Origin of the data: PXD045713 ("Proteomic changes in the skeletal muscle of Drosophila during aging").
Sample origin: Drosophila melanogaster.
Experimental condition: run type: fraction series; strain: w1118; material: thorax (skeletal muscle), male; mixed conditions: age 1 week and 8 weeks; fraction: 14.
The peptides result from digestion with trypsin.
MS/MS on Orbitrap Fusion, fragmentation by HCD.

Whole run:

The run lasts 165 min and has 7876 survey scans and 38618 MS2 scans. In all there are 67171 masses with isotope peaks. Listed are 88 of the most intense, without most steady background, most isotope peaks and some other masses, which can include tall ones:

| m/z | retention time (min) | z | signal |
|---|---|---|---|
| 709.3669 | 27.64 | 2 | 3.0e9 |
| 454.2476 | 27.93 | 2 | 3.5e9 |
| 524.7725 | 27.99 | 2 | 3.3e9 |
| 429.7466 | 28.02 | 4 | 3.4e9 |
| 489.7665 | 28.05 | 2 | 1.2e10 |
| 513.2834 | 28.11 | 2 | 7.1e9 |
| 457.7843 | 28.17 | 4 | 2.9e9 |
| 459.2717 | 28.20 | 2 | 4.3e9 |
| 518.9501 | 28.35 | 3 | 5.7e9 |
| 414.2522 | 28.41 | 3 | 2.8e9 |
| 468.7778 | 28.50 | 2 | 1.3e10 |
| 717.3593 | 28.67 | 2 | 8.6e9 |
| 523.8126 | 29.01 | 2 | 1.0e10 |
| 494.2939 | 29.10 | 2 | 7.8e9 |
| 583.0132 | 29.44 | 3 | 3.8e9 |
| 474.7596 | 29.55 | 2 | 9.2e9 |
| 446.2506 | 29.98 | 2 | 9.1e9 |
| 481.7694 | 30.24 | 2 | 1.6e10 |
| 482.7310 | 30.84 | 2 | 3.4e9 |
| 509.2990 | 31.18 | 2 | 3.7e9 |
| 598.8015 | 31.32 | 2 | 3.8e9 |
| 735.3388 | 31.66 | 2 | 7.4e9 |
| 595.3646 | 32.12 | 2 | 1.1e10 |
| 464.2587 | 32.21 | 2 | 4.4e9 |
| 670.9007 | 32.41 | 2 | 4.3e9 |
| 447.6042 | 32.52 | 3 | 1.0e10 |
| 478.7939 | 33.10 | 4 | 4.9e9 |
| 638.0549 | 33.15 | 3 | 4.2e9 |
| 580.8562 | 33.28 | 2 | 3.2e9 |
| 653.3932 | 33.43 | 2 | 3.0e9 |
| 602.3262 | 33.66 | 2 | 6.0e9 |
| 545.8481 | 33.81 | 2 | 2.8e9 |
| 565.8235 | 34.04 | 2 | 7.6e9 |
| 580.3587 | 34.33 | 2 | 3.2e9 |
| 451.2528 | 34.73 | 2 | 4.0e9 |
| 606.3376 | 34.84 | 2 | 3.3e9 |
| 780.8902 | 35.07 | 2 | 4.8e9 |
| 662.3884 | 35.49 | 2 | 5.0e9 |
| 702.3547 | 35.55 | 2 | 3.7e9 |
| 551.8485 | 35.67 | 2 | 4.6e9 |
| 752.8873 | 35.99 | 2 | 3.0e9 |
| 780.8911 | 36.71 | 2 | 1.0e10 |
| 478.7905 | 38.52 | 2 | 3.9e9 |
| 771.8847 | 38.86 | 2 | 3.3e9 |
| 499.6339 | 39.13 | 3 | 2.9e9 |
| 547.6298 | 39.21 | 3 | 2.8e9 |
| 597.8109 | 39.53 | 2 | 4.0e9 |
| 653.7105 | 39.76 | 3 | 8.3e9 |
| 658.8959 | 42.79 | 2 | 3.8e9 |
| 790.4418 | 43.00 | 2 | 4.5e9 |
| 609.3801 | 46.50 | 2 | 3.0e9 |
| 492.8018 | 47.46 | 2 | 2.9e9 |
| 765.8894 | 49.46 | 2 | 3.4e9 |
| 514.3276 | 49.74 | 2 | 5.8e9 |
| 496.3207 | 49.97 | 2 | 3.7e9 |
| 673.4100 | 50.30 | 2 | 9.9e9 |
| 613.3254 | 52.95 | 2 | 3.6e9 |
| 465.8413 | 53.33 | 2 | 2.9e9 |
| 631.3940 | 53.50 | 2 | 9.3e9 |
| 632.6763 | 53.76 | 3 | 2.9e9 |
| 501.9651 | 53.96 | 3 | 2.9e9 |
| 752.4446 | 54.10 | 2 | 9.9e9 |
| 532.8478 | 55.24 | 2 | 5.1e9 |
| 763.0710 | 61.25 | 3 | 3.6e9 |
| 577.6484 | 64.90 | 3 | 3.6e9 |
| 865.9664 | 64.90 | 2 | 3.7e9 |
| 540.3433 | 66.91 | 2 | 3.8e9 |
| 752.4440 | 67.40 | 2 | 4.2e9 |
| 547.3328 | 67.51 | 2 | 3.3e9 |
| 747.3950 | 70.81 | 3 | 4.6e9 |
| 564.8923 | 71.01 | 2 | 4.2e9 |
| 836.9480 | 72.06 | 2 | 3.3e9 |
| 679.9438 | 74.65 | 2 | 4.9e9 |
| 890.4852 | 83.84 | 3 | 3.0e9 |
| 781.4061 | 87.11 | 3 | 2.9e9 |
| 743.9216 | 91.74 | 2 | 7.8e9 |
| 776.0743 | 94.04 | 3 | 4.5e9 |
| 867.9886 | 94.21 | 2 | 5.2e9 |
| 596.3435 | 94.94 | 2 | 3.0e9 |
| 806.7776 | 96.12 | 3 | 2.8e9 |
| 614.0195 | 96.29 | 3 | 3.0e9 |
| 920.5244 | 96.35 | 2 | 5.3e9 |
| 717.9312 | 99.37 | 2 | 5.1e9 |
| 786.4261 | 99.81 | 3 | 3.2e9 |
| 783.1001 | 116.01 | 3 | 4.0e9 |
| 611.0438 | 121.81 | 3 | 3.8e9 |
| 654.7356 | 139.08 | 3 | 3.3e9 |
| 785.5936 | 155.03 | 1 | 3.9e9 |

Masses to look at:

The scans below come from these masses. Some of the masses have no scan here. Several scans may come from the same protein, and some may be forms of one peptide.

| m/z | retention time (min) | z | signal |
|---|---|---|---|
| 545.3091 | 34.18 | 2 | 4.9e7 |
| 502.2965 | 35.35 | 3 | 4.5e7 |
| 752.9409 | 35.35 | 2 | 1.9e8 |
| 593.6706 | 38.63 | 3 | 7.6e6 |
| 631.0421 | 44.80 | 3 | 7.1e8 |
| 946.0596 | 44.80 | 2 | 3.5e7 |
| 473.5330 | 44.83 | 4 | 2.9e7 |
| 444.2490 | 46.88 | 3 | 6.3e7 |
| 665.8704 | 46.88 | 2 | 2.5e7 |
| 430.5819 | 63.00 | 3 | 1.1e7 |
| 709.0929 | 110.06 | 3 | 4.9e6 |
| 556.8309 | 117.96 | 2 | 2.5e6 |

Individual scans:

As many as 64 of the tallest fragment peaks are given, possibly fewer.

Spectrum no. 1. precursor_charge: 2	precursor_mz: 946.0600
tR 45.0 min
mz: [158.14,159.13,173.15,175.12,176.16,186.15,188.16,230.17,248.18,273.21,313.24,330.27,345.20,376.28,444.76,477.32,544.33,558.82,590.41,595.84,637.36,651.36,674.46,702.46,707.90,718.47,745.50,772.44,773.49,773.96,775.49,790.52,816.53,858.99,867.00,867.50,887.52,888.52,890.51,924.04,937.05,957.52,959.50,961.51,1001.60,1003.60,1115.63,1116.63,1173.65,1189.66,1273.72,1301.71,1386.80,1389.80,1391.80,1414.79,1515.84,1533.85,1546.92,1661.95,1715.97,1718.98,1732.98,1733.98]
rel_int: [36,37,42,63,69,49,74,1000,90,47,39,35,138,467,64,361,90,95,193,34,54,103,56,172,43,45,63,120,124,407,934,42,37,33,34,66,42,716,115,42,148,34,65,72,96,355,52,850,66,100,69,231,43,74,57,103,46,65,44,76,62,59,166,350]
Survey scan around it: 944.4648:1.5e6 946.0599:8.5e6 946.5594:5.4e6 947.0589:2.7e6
Interpreted peaks: 376.28 (y1) | 477.32 (y2) | 590.41 (y3) | 718.47 (y4) | 775.49 (y5) | 890.51 (y6) | 1003.60 (y7) | 1189.66 (y9) | 1546.92 (y10) | 773.96 (y10^2) | 345.20 (b1) | 702.46 (b2) | 773.49 (b3) | 888.52 (b4) | 1001.60 (b5) | 1116.63 (b6) | 558.82 (b6^2) | 1173.65 (b7) | 1301.71 (b8) | 651.36 (b8^2) | 1414.79 (b9) | 707.90 (b9^2) | 1515.84 (b10) | 674.46 (a2) | 745.50 (a3) | 1273.72 (a8) | 1386.80 (a9) | 937.05 (p-18^2) | 544.33 (internal K(+229.16)AD) | 230.17 (cleaved tag)
Potential peptides:
#1 (+229.16)-DK(+229.16)ADLDGQLTK(+229.16) (0.99)

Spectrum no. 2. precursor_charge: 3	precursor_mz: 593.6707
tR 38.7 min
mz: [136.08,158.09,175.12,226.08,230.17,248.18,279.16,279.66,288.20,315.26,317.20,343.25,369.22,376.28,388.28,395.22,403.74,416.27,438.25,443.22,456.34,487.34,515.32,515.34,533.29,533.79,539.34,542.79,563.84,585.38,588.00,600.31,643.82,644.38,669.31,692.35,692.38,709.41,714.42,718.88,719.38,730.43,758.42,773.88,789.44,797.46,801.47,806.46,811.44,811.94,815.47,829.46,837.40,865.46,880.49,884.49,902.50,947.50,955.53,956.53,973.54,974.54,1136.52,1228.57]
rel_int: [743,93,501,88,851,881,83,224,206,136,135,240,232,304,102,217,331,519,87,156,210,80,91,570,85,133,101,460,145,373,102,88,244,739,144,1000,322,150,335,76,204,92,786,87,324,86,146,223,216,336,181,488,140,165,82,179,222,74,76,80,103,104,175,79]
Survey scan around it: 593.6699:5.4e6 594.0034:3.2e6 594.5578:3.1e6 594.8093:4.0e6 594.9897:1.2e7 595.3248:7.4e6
Interpreted peaks: 175.12 (y1) | 369.22 (y3) | 709.41 (y6) | 806.46 (y7) | 403.74 (y7^2) | 533.29 (y10^2) | 718.88 (y13^2) | 343.25 (b1) | 456.34 (b2) | 585.38 (b3) | 714.42 (b4) | 815.47 (b5) | 902.50 (b6) | 973.54 (b7) | 158.09 (y1-17) | 692.38 (y6-17) | 789.44 (y7-17) | 395.22 (y7-17^2) | 947.50 (y9-17) | 797.46 (b5-18) | 884.49 (b6-18) | 955.53 (b7-18) | 315.26 (a1) | 588.00 (p-17^3) | 438.25 (internal PPSR) | 230.17 (cleaved tag) | 956.53 (b7-18+i) | 974.54 (b7+i)
Potential peptides:
#1 (+229.16)-ILEETSAPPSRPPR (0.99)

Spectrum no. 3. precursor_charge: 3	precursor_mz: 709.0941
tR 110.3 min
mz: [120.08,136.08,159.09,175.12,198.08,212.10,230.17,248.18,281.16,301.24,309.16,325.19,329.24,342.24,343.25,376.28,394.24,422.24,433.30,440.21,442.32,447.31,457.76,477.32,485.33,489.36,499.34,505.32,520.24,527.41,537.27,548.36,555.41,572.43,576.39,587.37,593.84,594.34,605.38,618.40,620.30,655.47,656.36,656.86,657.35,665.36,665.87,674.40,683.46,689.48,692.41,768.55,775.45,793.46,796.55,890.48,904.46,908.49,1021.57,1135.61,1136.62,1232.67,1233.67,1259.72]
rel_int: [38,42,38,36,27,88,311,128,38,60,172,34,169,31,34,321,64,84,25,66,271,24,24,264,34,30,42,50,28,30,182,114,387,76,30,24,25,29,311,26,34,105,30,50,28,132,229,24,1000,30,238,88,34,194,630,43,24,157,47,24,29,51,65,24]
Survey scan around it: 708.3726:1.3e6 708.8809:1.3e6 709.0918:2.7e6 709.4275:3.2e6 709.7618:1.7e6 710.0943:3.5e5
Interpreted peaks: 376.28 (y1) | 477.32 (y2) | 548.36 (y3) | 605.38 (y4) | 692.41 (y5) | 793.46 (y6) | 908.49 (y7) | 1021.57 (y8) | 1135.61 (y9) | 1232.67 (y10) | 665.36 (y11^2) | 329.24 (b1) | 442.32 (b2) | 555.41 (b3) | 683.46 (b4) | 796.55 (b5) | 587.37 (y4-18) | 674.40 (y5-18) | 775.45 (y6-18) | 890.48 (y7-18) | 656.36 (y11-18^2) | 301.24 (a1) | 527.41 (a3) | 655.47 (a4) | 768.55 (a5) | 212.10 (internal PN) | 309.16 (internal PPN) | 325.19 (internal PNL) | 422.24 (internal LPPN) | 440.21 (internal PNLD) | 537.27 (internal PPNLD) | 230.17 (cleaved tag) | 1136.62 (y9+i) | 1233.67 (y10+i)
Potential peptides:
#1 (+229.16)-VLLQLPPNLDTSGATK(+229.16) (0.99)

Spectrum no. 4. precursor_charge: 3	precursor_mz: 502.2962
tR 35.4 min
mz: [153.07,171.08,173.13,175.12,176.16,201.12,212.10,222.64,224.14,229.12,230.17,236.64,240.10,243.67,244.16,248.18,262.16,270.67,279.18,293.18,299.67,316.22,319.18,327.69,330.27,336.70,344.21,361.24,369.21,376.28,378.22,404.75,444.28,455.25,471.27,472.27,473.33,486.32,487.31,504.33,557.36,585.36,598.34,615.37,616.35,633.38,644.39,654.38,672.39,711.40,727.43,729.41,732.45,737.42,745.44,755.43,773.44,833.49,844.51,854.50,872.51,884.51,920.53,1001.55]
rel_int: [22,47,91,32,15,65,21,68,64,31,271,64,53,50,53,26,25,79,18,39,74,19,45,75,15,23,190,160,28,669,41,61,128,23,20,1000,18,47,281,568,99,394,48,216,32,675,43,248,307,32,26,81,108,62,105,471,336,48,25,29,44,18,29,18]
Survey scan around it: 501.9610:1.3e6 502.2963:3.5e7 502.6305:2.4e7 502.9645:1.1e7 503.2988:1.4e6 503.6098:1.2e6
Interpreted peaks: 376.28 (y1) | 504.33 (y2) | 633.38 (y3) | 732.45 (y4) | 833.49 (y5) | 920.53 (y6) | 344.21 (b1) | 472.27 (b2) | 585.36 (b3) | 672.39 (b4) | 773.44 (b5) | 872.51 (b6) | 1001.55 (b7) | 486.32 (y2-18) | 487.31 (y2-17) | 244.16 (y2-17^2) | 615.37 (y3-18) | 616.35 (y3-17) | 455.25 (b2-17) | 654.38 (b4-18) | 755.43 (b5-18) | 854.50 (b6-18) | 316.22 (a1) | 444.28 (a2) | 557.36 (a3) | 644.39 (a4) | 745.44 (a5) | 844.51 (a6) | 173.13 (internal LS-28) | 201.12 (internal LS) | 229.12 (internal VE) | 230.17 (cleaved tag)
Potential peptides:
#1 (+229.16)-NQLSTVEQK(+229.16) (0.99)

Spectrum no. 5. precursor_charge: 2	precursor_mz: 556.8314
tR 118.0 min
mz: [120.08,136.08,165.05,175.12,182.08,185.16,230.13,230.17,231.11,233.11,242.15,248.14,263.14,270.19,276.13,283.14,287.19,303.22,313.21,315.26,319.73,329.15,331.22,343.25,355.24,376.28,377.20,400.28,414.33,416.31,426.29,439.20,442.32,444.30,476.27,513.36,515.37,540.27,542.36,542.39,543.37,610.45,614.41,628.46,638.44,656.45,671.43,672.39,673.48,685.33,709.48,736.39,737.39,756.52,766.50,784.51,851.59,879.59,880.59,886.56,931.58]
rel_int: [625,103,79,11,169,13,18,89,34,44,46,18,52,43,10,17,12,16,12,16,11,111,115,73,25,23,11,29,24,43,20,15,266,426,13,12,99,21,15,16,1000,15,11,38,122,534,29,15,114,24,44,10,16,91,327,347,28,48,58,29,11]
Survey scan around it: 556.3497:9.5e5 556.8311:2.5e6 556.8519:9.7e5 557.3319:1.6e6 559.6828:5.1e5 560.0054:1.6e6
Interpreted peaks: 182.08 (y1) | 329.15 (y2) | 331.22 (b1) | 444.30 (b2) | 543.37 (b3) | 656.45 (b4) | 784.51 (b5) | 931.58 (b6) | 439.20 (y3-18) | 426.29 (b2-18) | 638.44 (b4-18) | 766.50 (b5-18) | 303.22 (a1) | 416.31 (a2) | 515.37 (a3) | 628.46 (a4) | 756.52 (a5) | 242.15 (internal LQ) | 248.14 (internal QF-28) | 276.13 (internal QF) | 120.08 (imm. F) | 136.08 (imm. Y) | 230.17 (cleaved tag)
Potential peptides:
#1 (+229.16)-TLVLQFY (0.99)

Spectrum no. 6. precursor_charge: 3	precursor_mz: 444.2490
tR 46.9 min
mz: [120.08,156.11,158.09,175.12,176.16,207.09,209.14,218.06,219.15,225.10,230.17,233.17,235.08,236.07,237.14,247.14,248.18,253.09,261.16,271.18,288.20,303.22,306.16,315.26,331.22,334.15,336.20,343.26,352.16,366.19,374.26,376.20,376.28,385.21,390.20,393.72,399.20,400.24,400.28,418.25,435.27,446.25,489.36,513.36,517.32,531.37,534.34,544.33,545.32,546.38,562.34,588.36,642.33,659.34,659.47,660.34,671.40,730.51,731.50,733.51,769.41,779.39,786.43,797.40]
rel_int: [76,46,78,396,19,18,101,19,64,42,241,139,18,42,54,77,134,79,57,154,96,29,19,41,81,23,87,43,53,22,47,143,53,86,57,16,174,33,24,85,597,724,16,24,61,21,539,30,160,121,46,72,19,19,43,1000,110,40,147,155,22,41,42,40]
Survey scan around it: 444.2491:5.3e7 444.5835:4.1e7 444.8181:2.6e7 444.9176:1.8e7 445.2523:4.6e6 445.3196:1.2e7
Interpreted peaks: 175.12 (y1) | 288.20 (y2) | 435.27 (y3) | 534.34 (y4) | 671.40 (y5) | 336.20 (y5^2) | 786.43 (y6) | 393.72 (y6^2) | 331.22 (b1) | 446.25 (b2) | 545.32 (b3) | 660.34 (b4) | 797.40 (b5) | 399.20 (b5^2) | 158.09 (y1-17) | 271.18 (y2-17) | 769.41 (y6-17) | 385.21 (y6-17^2) | 642.33 (b4-18) | 779.39 (b5-18) | 390.20 (b5-18^2) | 303.22 (a1) | 517.32 (a3) | 209.14 (internal HV-28) | 219.15 (internal VF-28) | 225.10 (internal DH-28) | 233.17 (internal FL-28) | 237.14 (internal HV) | 247.14 (internal VF) | 253.09 (internal DH) | 261.16 (internal FL) | 352.16 (internal VDH) | 120.08 (imm. F) | 230.17 (cleaved tag)
Potential peptides:
#1 (+229.16)-TDVDHVFLR (0.99)

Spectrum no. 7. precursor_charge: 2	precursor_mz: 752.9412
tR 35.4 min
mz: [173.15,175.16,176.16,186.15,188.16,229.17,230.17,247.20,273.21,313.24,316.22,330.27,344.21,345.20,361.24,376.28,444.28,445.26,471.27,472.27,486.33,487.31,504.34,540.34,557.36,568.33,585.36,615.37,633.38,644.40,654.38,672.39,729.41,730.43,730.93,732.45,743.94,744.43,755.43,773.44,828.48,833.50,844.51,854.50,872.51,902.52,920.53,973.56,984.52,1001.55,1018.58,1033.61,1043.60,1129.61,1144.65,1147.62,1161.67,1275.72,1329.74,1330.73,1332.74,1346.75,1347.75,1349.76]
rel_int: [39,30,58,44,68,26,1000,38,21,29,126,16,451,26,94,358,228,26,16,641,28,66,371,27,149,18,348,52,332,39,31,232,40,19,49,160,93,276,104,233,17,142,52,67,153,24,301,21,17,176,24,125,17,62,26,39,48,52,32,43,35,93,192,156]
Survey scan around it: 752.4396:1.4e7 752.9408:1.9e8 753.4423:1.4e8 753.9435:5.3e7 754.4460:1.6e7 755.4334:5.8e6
Same neutral mass as scan 4, in a different charge state and at about the same time. Recurring here: that scan's b6, b7, y1, y2, y3, y4, y5 and y6.
Interpreted peaks: 376.28 (y1) | 504.34 (y2) | 633.38 (y3) | 732.45 (y4) | 833.50 (y5) | 920.53 (y6) | 1033.61 (y7) | 1161.67 (y8) | 344.21 (b1) | 472.27 (b2) | 585.36 (b3) | 672.39 (b4) | 773.44 (b5) | 872.51 (b6) | 1001.55 (b7) | 1129.61 (b8) | 486.33 (y2-18) | 487.31 (y2-17) | 615.37 (y3-18) | 902.52 (y6-18) | 1144.65 (y8-17) | 568.33 (b3-17) | 654.38 (b4-18) | 755.43 (b5-18) | 854.50 (b6-18) | 984.52 (b7-17) | 316.22 (a1) | 444.28 (a2) | 557.36 (a3) | 644.40 (a4) | 844.51 (a6) | 973.56 (a7) | 743.94 (p-18^2) | 744.43 (p-17^2) | 230.17 (cleaved tag)
Potential peptides:
#1 (+229.16)-NQLSTVEQK(+229.16) (0.99)

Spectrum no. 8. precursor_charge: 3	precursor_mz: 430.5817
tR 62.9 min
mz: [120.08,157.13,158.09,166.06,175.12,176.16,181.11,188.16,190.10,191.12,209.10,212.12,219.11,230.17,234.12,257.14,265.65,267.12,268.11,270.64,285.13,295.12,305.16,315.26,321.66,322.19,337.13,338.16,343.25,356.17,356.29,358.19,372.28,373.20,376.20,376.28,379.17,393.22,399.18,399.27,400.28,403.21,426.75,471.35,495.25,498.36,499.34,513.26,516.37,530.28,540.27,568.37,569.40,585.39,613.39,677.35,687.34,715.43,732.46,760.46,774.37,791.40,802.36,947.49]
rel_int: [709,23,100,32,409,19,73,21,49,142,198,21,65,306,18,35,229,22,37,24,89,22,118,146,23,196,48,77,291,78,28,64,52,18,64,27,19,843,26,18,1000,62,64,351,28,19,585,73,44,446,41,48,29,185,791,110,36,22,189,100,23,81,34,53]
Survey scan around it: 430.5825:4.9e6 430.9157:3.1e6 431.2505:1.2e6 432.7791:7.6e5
Interpreted peaks: 175.12 (y1) | 322.19 (y2) | 393.22 (y3) | 530.28 (y4) | 265.65 (y4^2) | 677.35 (y5) | 791.40 (y6) | 947.49 (y8) | 343.25 (b1) | 400.28 (b2) | 499.34 (b3) | 613.39 (b4) | 760.46 (b5) | 158.09 (y1-17) | 305.16 (y2-17) | 376.20 (y3-17) | 513.26 (y4-17) | 774.37 (y6-17) | 315.26 (a1) | 372.28 (a2) | 471.35 (a3) | 585.39 (a4) | 732.46 (a5) | 181.11 (internal HA-28) | 191.12 (internal AF-28) | 209.10 (internal HA) | 219.11 (internal AF) | 257.14 (internal FH-28) | 285.13 (internal FH) | 356.17 (internal FHA) | 399.18 (internal NFH) | 120.08 (imm. F) | 230.17 (cleaved tag)
Potential peptides:
#1 (+229.16)-LGVNFHAFR (0.99)

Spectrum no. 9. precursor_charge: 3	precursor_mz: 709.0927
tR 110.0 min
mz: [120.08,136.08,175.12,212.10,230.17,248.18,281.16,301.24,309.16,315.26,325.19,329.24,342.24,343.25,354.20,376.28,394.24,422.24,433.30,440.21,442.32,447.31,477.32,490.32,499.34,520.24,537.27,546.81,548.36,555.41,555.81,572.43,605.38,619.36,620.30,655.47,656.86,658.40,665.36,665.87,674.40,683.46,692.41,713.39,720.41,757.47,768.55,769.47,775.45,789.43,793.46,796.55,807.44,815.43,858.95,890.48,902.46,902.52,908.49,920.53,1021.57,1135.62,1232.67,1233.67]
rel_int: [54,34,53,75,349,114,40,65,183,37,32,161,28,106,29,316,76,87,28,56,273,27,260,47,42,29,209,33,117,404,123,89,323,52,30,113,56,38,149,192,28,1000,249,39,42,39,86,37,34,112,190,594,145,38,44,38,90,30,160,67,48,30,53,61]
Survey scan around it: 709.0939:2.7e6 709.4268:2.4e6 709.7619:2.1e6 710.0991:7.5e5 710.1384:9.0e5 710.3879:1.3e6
Same precursor as scan 3 and at about the same time. Shared peaks include scan 3's y4, y5, y6, y7, y8, y9, y10 and y11^2.
Interpreted peaks: 376.28 (y1) | 477.32 (y2) | 548.36 (y3) | 605.38 (y4) | 692.41 (y5) | 793.46 (y6) | 908.49 (y7) | 1021.57 (y8) | 1135.62 (y9) | 1232.67 (y10) | 665.36 (y11^2) | 329.24 (b1) | 442.32 (b2) | 555.41 (b3) | 683.46 (b4) | 796.55 (b5) | 674.40 (y5-18) | 775.45 (y6-18) | 890.48 (y7-18) | 713.39 (y12-17^2) | 301.24 (a1) | 655.47 (a4) | 768.55 (a5) | 212.10 (internal PN) | 309.16 (internal PPN) | 325.19 (internal PNL) | 422.24 (internal LPPN) | 440.21 (internal PNLD) | 537.27 (internal PPNLD) | 230.17 (cleaved tag) | 665.87 (y11^2+i) | 1233.67 (y10+i)
Potential peptides:
#1 (+229.16)-VLLQLPPNLDTSGATK(+229.16) (0.99)

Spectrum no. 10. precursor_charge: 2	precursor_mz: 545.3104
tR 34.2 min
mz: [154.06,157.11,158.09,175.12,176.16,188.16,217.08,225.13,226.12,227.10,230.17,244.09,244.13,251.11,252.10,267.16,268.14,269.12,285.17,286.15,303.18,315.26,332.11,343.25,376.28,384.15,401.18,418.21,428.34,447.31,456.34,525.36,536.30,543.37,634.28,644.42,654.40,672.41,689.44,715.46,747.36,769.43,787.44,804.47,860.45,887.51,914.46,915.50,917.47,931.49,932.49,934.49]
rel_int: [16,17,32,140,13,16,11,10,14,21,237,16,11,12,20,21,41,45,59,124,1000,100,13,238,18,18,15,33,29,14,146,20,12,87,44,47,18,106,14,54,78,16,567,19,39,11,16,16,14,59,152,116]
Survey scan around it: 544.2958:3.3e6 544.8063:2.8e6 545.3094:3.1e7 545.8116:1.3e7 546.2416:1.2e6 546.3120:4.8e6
Interpreted peaks: 175.12 (y1) | 303.18 (y2) | 418.21 (y3) | 634.28 (y5) | 747.36 (y6) | 343.25 (b1) | 456.34 (b2) | 543.37 (b3) | 672.41 (b4) | 787.44 (b5) | 915.50 (b6) | 157.11 (y1-18) | 158.09 (y1-17) | 285.17 (y2-18) | 286.15 (y2-17) | 401.18 (y3-17) | 525.36 (b3-18) | 654.40 (b4-18) | 769.43 (b5-18) | 315.26 (a1) | 428.34 (a2) | 644.42 (a4) | 887.51 (a6) | 536.30 (p-18^2) | 217.08 (internal SE) | 244.09 (internal DQ) | 332.11 (internal SED) | 230.17 (cleaved tag)
Potential peptides:
#1 (+229.16)-LISEDQR (0.99)

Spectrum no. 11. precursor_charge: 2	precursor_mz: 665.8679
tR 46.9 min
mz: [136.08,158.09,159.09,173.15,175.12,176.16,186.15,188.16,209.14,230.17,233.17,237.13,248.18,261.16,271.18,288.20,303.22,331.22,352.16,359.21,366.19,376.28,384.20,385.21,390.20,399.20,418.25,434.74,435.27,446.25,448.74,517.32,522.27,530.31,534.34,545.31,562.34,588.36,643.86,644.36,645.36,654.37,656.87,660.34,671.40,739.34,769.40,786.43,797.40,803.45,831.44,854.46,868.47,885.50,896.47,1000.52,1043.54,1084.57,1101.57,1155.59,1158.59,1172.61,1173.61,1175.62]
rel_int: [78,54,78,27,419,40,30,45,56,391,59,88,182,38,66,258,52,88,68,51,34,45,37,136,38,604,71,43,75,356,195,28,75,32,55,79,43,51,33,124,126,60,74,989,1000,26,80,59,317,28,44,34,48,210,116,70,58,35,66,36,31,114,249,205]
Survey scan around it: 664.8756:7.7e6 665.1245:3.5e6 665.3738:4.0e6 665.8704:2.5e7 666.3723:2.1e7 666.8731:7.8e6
Same neutral mass as scan 6, in a different charge state and at about the same time. Recurring here: scan 6's b5, b5^2, y1, y2, y3, y4, y5 and y6.
Interpreted peaks: 175.12 (y1) | 288.20 (y2) | 435.27 (y3) | 534.34 (y4) | 671.40 (y5) | 786.43 (y6) | 885.50 (y7) | 1000.52 (y8) | 331.22 (b1) | 446.25 (b2) | 545.31 (b3) | 660.34 (b4) | 797.40 (b5) | 399.20 (b5^2) | 896.47 (b6) | 448.74 (b6^2) | 1043.54 (b7) | 522.27 (b7^2) | 158.09 (y1-17) | 271.18 (y2-17) | 654.37 (y5-17) | 769.40 (y6-17) | 385.21 (y6-17^2) | 868.47 (y7-17) | 434.74 (y7-17^2) | 390.20 (b5-18^2) | 303.22 (a1) | 517.32 (a3) | 656.87 (p-18^2) | 209.14 (internal HV-28) | 233.17 (internal FL-28) | 237.13 (internal HV) | 261.16 (internal FL) | 352.16 (internal VDH) | 384.20 (internal HVF) | 230.17 (cleaved tag)
Potential peptides:
#1 (+229.16)-TDVDHVFLR (0.99)

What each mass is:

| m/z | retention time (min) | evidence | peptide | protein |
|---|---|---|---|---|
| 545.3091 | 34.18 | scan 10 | (+229.16)-LISEDQR | Fnta |
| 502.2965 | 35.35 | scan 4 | (+229.16)-NQLSTVEQK(+229.16) | Fnta |
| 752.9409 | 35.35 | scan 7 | (+229.16)-NQLSTVEQK(+229.16) | Fnta |
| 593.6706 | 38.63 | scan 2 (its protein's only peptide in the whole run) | (+229.16)-ILEETSAPPSRPPR | Uncharacterized protein, isoform G (A0A6H2EDG9) (rests on one peptide) |
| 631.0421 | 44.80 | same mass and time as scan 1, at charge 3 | (+229.16)-DK(+229.16)ADLDGQLTK(+229.16) | Trx2 |
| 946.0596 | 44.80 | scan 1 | (+229.16)-DK(+229.16)ADLDGQLTK(+229.16) | Trx2 |
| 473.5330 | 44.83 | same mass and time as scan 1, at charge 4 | (+229.16)-DK(+229.16)ADLDGQLTK(+229.16) | Trx2 |
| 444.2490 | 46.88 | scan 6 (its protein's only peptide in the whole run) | (+229.16)-TDVDHVFLR | Ms (rests on one peptide) |
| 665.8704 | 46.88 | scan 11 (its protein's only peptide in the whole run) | (+229.16)-TDVDHVFLR | Ms (rests on one peptide) |
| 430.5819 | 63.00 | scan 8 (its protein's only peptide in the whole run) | (+229.16)-LGVNFHAFR | Carboxylic ester hydrolase (Q9Y141) (rests on one peptide) |
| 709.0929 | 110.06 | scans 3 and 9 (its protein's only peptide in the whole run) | (+229.16)-VLLQLPPNLDTSGATK(+229.16) | ome (rests on one peptide) |
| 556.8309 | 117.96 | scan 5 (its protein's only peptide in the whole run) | (+229.16)-TLVLQFY | Git (rests on one peptide) |

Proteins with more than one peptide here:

- Scans 4, 7 and 10: 2 peptides of Protein farnesyltransferase/geranylgeranyltransferase type-1 subunit alpha (Fnta, Q9VR31). These scans cover residues 179-185 and 323-331 of its 331 residues.